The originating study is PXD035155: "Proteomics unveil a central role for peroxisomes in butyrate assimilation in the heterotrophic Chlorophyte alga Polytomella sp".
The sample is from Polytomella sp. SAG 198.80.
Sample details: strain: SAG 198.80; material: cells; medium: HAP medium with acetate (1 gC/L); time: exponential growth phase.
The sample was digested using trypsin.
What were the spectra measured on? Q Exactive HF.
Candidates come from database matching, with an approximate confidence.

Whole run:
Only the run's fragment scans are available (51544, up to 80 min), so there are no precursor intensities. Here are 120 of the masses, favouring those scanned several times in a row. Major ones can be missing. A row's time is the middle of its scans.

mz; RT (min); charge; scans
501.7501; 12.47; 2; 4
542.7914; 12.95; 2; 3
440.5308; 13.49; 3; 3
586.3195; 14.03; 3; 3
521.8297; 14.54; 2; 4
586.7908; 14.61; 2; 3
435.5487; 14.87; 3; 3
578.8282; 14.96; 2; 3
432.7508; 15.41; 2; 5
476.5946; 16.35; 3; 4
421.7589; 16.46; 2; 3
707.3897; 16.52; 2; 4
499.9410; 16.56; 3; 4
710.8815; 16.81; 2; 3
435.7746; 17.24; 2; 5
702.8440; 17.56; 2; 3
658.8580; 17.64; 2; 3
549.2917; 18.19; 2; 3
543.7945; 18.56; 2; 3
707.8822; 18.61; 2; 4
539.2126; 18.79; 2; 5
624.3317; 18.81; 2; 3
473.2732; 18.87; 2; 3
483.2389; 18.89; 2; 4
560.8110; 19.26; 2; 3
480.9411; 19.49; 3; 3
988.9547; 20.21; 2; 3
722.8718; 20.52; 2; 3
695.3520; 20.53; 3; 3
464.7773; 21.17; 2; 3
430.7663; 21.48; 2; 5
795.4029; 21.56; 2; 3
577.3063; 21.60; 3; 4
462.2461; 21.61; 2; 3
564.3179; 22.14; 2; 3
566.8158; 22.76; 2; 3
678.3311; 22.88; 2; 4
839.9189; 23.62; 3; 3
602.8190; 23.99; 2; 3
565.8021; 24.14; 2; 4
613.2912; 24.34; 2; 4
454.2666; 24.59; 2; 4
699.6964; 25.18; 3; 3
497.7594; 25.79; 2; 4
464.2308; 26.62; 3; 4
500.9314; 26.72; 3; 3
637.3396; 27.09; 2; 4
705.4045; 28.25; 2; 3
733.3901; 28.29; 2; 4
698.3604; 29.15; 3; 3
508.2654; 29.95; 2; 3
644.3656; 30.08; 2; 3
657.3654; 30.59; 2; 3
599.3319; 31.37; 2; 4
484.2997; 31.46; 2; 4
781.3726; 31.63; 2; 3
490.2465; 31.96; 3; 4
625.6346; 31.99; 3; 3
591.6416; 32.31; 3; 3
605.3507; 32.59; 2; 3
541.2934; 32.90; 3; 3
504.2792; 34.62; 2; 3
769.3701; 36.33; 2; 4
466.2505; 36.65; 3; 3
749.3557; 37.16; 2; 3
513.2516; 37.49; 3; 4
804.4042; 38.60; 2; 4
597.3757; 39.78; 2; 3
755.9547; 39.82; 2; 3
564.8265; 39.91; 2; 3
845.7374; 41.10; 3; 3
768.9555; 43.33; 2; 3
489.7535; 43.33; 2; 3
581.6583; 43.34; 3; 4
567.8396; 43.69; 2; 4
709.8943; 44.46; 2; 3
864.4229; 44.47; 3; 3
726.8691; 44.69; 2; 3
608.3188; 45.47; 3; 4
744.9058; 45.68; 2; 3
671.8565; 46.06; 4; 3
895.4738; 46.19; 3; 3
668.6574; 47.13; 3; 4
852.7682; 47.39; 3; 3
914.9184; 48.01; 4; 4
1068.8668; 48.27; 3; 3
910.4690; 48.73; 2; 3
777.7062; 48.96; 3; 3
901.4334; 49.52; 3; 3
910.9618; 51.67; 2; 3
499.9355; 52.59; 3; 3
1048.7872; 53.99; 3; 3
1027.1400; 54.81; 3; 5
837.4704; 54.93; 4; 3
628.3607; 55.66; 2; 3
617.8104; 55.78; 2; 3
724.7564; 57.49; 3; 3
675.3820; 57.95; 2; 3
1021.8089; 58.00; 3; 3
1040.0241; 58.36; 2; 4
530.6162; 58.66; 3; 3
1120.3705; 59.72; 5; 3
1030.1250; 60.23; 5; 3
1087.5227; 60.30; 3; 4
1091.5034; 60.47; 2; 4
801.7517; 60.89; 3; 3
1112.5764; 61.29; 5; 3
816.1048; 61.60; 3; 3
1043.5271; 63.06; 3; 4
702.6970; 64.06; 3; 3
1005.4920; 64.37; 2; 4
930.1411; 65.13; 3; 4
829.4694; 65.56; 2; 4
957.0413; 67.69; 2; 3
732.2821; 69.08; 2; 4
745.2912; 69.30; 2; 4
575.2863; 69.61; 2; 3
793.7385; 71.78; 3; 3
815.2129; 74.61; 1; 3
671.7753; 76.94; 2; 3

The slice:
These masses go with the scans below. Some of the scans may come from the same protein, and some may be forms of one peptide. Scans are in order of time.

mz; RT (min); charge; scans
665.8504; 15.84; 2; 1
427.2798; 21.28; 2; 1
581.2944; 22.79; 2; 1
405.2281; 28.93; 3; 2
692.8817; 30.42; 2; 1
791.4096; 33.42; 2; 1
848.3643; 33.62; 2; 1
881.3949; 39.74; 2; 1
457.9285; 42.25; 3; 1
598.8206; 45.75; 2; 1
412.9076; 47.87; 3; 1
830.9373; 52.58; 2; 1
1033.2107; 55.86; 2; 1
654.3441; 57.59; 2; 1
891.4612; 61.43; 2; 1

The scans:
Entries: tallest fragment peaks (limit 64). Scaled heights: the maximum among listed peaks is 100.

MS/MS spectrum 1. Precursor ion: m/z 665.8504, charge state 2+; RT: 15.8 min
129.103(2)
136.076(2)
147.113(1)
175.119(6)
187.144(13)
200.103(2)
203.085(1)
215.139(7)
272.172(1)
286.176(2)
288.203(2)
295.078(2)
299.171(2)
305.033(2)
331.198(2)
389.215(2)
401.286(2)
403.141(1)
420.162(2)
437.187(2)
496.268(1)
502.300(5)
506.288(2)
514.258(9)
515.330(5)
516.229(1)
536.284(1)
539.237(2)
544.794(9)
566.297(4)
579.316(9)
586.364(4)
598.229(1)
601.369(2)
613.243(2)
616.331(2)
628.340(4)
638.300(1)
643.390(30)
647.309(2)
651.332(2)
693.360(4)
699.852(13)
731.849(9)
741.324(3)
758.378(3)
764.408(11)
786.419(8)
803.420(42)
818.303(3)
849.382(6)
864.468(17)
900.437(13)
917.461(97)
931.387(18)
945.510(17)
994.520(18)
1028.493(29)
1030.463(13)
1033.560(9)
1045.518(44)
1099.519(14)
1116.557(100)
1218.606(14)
Peptide: unidentified

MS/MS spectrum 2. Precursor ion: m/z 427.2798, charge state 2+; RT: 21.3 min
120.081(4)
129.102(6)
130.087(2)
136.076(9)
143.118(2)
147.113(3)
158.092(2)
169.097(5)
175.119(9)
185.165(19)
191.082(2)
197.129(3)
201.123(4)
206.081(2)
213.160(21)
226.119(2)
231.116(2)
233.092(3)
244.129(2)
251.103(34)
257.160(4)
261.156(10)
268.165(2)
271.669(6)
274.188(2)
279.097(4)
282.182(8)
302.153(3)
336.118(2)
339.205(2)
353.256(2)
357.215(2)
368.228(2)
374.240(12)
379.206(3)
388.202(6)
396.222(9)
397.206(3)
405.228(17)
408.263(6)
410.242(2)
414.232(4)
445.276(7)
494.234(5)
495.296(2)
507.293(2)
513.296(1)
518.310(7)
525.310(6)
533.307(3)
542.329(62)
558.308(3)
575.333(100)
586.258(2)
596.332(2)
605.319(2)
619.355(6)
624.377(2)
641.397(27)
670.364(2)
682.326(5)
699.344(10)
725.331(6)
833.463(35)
Peptide: VLVPALNK (99%)
Protein: Uncharacterized protein (PPAR00522_LOCUS17447, A0A7S0VAJ8, Polytomella parva)
Peak assignments: 147.113 is y1; 261.156 is y2; 374.240 is y3; 445.276 is y4; 542.329 is y5; 271.669 is y5^2; 641.397 is y6; 213.160 is b2; 129.102 is y1-H2O; 130.087 is y1-NH3; 244.129 is y2-NH3; 357.215 is y3-NH3; 624.377 is y6-NH3; 185.165 is a2; 268.165 is int VPA; 282.182 is int PAL; 396.222 is int PALN
Likely also present: DYGIMVR/2 at m/z 427.22, with 175.119 is y1; 274.188 is y2; 279.097 is b2; 336.118 is b3; 405.228 is y3; 518.310 is y4; 575.333 is y5

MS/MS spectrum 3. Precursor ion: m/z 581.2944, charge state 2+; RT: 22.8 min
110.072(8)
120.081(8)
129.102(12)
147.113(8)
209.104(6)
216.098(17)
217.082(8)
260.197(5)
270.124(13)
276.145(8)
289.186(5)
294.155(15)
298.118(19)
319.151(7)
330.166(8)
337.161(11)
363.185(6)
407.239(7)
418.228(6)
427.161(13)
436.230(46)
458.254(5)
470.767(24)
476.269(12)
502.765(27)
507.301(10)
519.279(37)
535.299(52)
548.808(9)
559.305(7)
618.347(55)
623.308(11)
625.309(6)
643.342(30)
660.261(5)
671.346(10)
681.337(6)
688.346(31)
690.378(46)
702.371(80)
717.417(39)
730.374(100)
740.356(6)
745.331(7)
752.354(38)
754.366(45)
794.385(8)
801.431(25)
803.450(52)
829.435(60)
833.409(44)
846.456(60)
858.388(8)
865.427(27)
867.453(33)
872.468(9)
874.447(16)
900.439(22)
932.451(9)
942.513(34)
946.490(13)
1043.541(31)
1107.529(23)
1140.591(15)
Peptide: TNIMPELSEK (90%)
Protein: Uncharacterized protein (PPAR00522_LOCUS17447, A0A7S0VAJ8, Polytomella parva)
Peak assignments: 147.113 is y1; 363.185 is y3; 476.269 is y4; 702.371 is y6; 833.409 is y7; 946.490 is y8; 216.098 is b2; 129.102 is y1-H2O; 458.254 is y4-H2O; 294.155 is y5-H2O^2

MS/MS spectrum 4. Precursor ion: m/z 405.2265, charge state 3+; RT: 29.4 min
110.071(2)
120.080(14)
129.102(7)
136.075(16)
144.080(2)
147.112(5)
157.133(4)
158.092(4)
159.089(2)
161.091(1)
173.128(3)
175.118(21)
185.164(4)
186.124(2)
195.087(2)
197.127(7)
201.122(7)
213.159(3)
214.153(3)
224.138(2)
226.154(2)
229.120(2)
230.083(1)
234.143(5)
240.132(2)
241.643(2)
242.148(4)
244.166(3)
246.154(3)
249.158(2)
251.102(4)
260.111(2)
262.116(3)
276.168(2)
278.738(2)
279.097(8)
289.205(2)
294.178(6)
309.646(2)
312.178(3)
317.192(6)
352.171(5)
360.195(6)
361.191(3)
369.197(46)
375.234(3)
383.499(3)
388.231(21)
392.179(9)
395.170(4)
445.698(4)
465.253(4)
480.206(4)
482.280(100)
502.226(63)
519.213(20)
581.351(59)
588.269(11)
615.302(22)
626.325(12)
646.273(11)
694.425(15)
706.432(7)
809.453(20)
Peptide: QLYDIVLGHR (99%)
Protein: Uncharacterized protein (PPAR00522_LOCUS17447, A0A7S0VAJ8, Polytomella parva)
Peak assignments: 175.118 is y1; 312.178 is y2; 369.197 is y3; 482.280 is y4; 241.643 is y4^2; 581.351 is y5; 694.425 is y6; 809.453 is y7; 242.148 is b2; 158.092 is y1-NH3; 352.171 is y3-NH3; 465.253 is y4-NH3; 224.138 is b2-H2O; 502.226 is b4-H2O; 615.302 is b5-H2O; 214.153 is a2; 185.164 is int IV-CO; 195.087 is int GH; 213.159 is int IV; 251.102 is int YD-CO; 279.097 is int YD; 392.179 is int LYD; 110.071 is imm H; 136.075 is imm Y

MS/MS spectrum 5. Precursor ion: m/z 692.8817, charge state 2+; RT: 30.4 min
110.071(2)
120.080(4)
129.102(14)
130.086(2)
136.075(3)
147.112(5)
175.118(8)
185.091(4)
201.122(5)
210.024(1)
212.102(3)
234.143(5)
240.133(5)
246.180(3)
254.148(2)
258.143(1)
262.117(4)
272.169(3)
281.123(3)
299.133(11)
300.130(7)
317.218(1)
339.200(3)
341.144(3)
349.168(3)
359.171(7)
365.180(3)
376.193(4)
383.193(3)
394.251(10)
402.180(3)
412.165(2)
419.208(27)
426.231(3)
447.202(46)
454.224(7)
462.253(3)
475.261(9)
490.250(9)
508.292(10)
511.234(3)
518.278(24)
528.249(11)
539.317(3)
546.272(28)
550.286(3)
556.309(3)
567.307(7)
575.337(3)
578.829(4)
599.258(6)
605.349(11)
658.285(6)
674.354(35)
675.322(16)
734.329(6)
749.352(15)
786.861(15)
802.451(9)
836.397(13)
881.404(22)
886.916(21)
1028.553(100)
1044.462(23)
Peptide: unknown

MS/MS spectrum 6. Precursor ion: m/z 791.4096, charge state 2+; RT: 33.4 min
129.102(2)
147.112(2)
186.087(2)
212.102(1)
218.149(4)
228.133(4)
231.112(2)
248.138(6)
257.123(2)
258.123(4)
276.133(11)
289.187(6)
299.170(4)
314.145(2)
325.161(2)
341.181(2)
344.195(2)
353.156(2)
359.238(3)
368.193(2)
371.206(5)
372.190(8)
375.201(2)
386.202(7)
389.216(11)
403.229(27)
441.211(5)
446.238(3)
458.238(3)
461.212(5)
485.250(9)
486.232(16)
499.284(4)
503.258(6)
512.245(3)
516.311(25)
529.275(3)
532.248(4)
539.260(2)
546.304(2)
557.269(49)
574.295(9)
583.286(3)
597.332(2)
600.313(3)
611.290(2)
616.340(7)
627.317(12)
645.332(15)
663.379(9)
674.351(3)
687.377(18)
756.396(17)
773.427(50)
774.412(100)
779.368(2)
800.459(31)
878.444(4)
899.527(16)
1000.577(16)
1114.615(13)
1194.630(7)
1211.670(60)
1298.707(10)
Peptide: EGPSPNTVIAAADLAR (99%)
Protein: Bifunctional lysine-specific demethylase and histidyl-hydroxylase (PPAR00522_LOCUS12460, A0A7S0V8B5, Polytomella parva)
Peak assignments: 359.238 is y3; 616.340 is y6; 687.377 is y7; 800.459 is y8; 899.527 is y9; 1000.577 is y10; 1114.615 is y11; 1211.670 is y12; 1298.707 is y13; 1194.630 is y12-NH3; 597.332 is y12-H2O^2

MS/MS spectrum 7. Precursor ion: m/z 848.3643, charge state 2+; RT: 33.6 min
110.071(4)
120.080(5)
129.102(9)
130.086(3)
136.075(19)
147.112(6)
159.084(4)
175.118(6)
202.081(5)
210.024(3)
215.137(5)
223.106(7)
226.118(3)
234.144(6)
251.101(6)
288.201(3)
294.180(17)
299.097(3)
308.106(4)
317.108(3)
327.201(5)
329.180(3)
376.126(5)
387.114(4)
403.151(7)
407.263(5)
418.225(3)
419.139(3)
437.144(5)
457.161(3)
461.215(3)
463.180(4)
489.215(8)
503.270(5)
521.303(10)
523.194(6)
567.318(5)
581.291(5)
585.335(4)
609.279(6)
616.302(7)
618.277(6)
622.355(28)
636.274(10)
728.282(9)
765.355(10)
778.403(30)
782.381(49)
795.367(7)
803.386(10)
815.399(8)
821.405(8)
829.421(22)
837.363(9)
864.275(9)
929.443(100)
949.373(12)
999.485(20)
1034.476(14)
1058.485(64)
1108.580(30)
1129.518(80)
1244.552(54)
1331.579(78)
Peptide: YSNSDAEFC(cam)TNIFK (99%)
Protein: Uncharacterized protein (PPAR00522_LOCUS17447, A0A7S0VAJ8, Polytomella parva)
Peak assignments: 147.112 is y1; 294.180 is y2; 407.263 is y3; 521.303 is y4; 622.355 is y5; 782.381 is y6; 929.443 is y7; 1058.485 is y8; 1129.518 is y9; 1244.552 is y10; 1331.579 is y11; 251.101 is b2; 129.102 is y1-H2O; 130.086 is y1-NH3; 765.355 is y6-NH3; 223.106 is a2; 202.081 is int SN; 299.097 is int NSD-H2O; 308.106 is int FC(cam); 317.108 is int NSD; 329.180 is int TNI; 376.126 is int C(cam)TN; 437.144 is int EFC(cam); 463.180 is int DAEF; 523.194 is int FC(cam)TN; 120.080 is imm F; 136.075 is imm Y

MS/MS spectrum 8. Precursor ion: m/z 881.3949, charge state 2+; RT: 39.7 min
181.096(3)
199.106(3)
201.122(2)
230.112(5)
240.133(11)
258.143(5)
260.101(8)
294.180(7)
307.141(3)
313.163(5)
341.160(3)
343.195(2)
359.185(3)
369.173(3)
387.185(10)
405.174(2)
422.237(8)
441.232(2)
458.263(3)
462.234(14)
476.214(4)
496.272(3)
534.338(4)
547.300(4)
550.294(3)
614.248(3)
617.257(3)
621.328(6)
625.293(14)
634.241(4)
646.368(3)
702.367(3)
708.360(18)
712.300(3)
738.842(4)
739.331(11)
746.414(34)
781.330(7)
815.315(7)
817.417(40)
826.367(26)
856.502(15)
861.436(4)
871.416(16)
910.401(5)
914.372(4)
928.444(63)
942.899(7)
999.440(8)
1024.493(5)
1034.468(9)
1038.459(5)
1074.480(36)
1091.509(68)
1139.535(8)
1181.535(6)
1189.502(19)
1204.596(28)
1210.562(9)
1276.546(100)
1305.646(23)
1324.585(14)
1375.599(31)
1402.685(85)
Peptide: GSLEVSDFTSNYWEK (99%)
Protein: Bifunctional lysine-specific demethylase and histidyl-hydroxylase (PPAR00522_LOCUS12460, A0A7S0V8B5, Polytomella parva)
Peak assignments: 462.234 is y3; 625.293 is y4; 739.331 is y5; 826.367 is y6; 1074.480 is y8; 1189.502 is y9; 1276.546 is y10; 1375.599 is y11; 258.143 is b3; 387.185 is b4; 910.401 is y7-NH3; 240.133 is b3-H2O; 369.173 is b4-H2O

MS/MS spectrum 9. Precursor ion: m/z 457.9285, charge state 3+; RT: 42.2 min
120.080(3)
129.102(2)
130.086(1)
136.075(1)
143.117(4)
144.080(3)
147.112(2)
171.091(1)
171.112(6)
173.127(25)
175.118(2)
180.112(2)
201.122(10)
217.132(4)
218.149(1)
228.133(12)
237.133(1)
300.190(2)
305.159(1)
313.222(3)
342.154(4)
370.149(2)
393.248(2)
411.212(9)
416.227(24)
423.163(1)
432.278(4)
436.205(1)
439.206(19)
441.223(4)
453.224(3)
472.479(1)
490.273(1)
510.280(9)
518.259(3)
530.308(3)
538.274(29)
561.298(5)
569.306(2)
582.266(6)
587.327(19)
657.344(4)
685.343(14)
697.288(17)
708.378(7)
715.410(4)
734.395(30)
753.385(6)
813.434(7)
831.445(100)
Peptide: SLVAGLPFGHVFK (99%)
Protein: Bifunctional lysine-specific demethylase and histidyl-hydroxylase (PPAR00522_LOCUS12460, A0A7S0V8B5, Polytomella parva)
Peak assignments: 147.112 is y1; 393.248 is y3; 530.308 is y4; 587.327 is y5; 734.395 is y6; 831.445 is y7; 416.227 is y7^2; 201.122 is b2; 300.190 is b3; 490.273 is b10^2; 129.102 is y1-H2O; 130.086 is y1-NH3; 173.127 is a2; 143.117 is int VA-CO; 171.112 is int VA; 228.133 is int VAG; 237.133 is int HV; 342.154 is int FGH; 439.206 is int PFGH; 441.223 is int FGHV; 538.274 is int PFGHV; 685.343 is int PFGHVF; 120.080 is imm F

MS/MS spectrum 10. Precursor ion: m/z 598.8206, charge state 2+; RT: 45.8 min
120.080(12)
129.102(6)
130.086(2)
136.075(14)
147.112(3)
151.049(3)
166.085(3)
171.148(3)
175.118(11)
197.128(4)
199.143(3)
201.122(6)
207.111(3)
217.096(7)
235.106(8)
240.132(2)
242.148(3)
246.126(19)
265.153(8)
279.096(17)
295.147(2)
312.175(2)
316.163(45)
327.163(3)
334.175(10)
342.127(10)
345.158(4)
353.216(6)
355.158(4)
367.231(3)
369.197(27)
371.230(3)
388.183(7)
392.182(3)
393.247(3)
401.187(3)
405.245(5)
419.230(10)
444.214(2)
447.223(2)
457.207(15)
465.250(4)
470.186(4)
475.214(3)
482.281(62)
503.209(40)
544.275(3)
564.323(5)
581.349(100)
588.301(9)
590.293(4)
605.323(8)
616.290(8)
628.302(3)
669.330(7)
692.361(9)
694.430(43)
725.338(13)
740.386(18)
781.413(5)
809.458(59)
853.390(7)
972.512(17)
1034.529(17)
Compared with scan 4, the neutral mass is about 17.03 Da lighter. Shared peaks include that scan's y1, y2, y3, y4, y5, y6 and y7.
Peptide: (pyro)-QLYDIVLGHR (99%)
Protein: Uncharacterized protein (PPAR00522_LOCUS17447, A0A7S0VAJ8, Polytomella parva)
Peak assignments: 175.118 is y1; 312.175 is y2; 369.197 is y3; 482.281 is y4; 581.349 is y5; 694.430 is y6; 809.458 is y7; 972.512 is y8; 388.183 is b3; 503.209 is b4; 616.290 is b5; 295.147 is y2-NH3; 465.250 is y4-NH3; 564.323 is y5-NH3; 207.111 is b2-H2O; 197.128 is a2; 475.214 is a4; 588.301 is a5; 279.096 is int YD; 136.075 is imm Y

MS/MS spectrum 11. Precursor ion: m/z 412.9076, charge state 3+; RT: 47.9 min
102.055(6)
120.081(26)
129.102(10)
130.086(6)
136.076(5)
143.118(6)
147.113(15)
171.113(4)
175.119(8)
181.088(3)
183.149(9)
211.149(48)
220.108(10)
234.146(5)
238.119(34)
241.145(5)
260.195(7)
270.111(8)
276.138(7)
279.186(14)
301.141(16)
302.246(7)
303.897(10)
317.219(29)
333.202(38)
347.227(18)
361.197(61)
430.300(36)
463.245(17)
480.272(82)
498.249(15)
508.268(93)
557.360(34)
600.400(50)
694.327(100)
Peptide: RGFFEGLLGLK (99%)
Protein: Bifunctional lysine-specific demethylase and histidyl-hydroxylase (PPAR00522_LOCUS12460, A0A7S0V8B5, Polytomella parva)
Peak assignments: 147.113 is y1; 260.195 is y2; 317.219 is y3; 430.300 is y4; 600.400 is y6; 361.197 is b3; 508.268 is b4; 694.327 is b6; 129.102 is y1-H2O; 130.086 is y1-NH3; 333.202 is a3; 480.272 is a4; 143.118 is int GL-CO; 171.113 is int GL; 102.055 is imm E; 120.081 is imm F

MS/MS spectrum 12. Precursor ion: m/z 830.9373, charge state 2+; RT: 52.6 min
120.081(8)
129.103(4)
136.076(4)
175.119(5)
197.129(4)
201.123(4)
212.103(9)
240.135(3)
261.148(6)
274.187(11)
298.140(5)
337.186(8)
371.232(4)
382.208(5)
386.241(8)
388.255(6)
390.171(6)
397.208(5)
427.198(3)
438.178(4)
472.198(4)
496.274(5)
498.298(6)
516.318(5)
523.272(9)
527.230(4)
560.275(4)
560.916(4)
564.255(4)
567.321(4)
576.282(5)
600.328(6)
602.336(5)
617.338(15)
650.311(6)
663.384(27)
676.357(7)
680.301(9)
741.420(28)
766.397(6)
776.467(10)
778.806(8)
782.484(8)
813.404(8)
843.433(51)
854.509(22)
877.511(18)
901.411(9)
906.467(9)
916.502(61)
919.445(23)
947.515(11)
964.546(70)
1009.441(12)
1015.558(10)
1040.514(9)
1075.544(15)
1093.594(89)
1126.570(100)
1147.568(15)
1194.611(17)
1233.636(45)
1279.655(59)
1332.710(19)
Peptide: LGPNWESTLFQQLK (99%)
Protein: H15 domain-containing protein (PPAR00522_LOCUS9356, A0A7S0UVC3, Polytomella parva)
Peak assignments: 388.255 is y3; 516.318 is y4; 663.384 is y5; 776.467 is y6; 877.511 is y7; 964.546 is y8; 1093.594 is y9; 1279.655 is y10; 382.208 is b4; 129.103 is y1-H2O; 371.232 is y3-NH3; 947.515 is y8-NH3; 680.301 is b6-NH3; 120.081 is imm F

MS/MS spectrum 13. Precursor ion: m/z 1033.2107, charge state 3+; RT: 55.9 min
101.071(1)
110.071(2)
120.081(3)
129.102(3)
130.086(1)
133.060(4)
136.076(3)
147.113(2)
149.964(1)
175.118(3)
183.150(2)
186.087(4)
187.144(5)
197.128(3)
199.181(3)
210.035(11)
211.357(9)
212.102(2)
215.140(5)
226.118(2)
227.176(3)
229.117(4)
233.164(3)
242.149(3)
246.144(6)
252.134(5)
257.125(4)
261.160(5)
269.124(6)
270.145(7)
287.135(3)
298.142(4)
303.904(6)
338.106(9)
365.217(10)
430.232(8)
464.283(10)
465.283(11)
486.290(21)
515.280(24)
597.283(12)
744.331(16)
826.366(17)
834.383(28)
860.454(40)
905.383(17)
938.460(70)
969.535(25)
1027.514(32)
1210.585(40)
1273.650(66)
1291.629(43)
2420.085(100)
Peptide: no peptide assigned

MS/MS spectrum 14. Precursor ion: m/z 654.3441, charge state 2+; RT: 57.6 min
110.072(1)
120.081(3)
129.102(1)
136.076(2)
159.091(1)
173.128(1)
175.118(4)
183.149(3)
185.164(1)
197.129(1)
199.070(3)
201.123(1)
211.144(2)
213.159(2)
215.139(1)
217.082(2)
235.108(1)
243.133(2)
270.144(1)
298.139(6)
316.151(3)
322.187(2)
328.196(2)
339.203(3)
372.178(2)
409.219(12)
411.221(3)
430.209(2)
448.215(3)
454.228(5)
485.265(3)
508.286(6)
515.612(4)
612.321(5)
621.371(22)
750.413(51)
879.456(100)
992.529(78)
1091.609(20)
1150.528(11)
Peptide: ESVLEELVSFR (99%)
Protein: Kinesin-like protein (PPAR00522_LOCUS1049, A0A7S0UKA2, Polytomella parva)
Peak assignments: 175.118 is y1; 322.187 is y2; 409.219 is y3; 508.286 is y4; 621.371 is y5; 750.413 is y6; 879.456 is y7; 1091.609 is y9; 217.082 is b2; 316.151 is b3; 199.070 is b2-H2O; 298.139 is b3-H2O; 411.221 is b4-H2O; 185.164 is int VL-CO; 213.159 is int VL; 215.139 is int LE-CO; 235.108 is int SF; 243.133 is int LE; 372.178 is int LEE; 120.081 is imm F

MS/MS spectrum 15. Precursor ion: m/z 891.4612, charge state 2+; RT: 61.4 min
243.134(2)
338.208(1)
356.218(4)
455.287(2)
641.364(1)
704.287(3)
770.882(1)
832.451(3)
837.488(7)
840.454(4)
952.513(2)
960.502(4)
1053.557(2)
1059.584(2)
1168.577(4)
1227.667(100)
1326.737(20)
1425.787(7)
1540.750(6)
Peptide: QLPAGFDTDPVSFLFK (90%)
Protein: Bifunctional lysine-specific demethylase and histidyl-hydroxylase (PPAR00522_LOCUS12460, A0A7S0V8B5, Polytomella parva)
Peak assignments: 641.364 is y5; 837.488 is y7; 952.513 is y8; 1053.557 is y9; 1168.577 is y10; 1540.750 is y14; 770.882 is y14^2

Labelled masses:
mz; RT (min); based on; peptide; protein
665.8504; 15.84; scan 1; unknown; -
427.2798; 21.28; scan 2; VLVPALNK; Uncharacterized protein (A0A7S0VAJ8)
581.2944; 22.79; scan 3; TNIMPELSEK; Uncharacterized protein (A0A7S0VAJ8)
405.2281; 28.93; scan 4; QLYDIVLGHR; Uncharacterized protein (A0A7S0VAJ8)
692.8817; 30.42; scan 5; unknown; -
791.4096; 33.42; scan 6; EGPSPNTVIAAADLAR; Bifunctional lysine-specific demethylase and histidyl-hydroxylase (A0A7S0V8B5)
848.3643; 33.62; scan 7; YSNSDAEFC(cam)TNIFK; Uncharacterized protein (A0A7S0VAJ8)
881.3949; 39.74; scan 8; GSLEVSDFTSNYWEK; Bifunctional lysine-specific demethylase and histidyl-hydroxylase (A0A7S0V8B5)
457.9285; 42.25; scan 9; SLVAGLPFGHVFK; Bifunctional lysine-specific demethylase and histidyl-hydroxylase (A0A7S0V8B5)
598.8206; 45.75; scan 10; (pyro)-QLYDIVLGHR; Uncharacterized protein (A0A7S0VAJ8)
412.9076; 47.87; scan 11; RGFFEGLLGLK; Bifunctional lysine-specific demethylase and histidyl-hydroxylase (A0A7S0V8B5)
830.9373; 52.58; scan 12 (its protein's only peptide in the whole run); LGPNWESTLFQQLK; H15 domain-containing protein (A0A7S0UVC3) (rests on one peptide)
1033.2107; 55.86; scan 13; unknown; -
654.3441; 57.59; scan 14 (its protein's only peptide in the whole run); ESVLEELVSFR; Kinesin-like protein (A0A7S0UKA2) (rests on one peptide)
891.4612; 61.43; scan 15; QLPAGFDTDPVSFLFK; Bifunctional lysine-specific demethylase and histidyl-hydroxylase (A0A7S0V8B5)

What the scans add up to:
- Scans 2, 3, 4, 7 and 10: 4 peptides of Uncharacterized protein (PPAR00522_LOCUS17447, A0A7S0VAJ8, Polytomella parva). These scans cover residues 101-110, 132-145, 224-231 and 235-244 of its 254 residues.
- Scans 6, 8, 9, 11 and 15: 5 peptides of Bifunctional lysine-specific demethylase and histidyl-hydroxylase (PPAR00522_LOCUS12460, A0A7S0V8B5, Polytomella parva). These scans cover residues 24-54, 66-76, 337-349 and 362-377 of its 560 residues.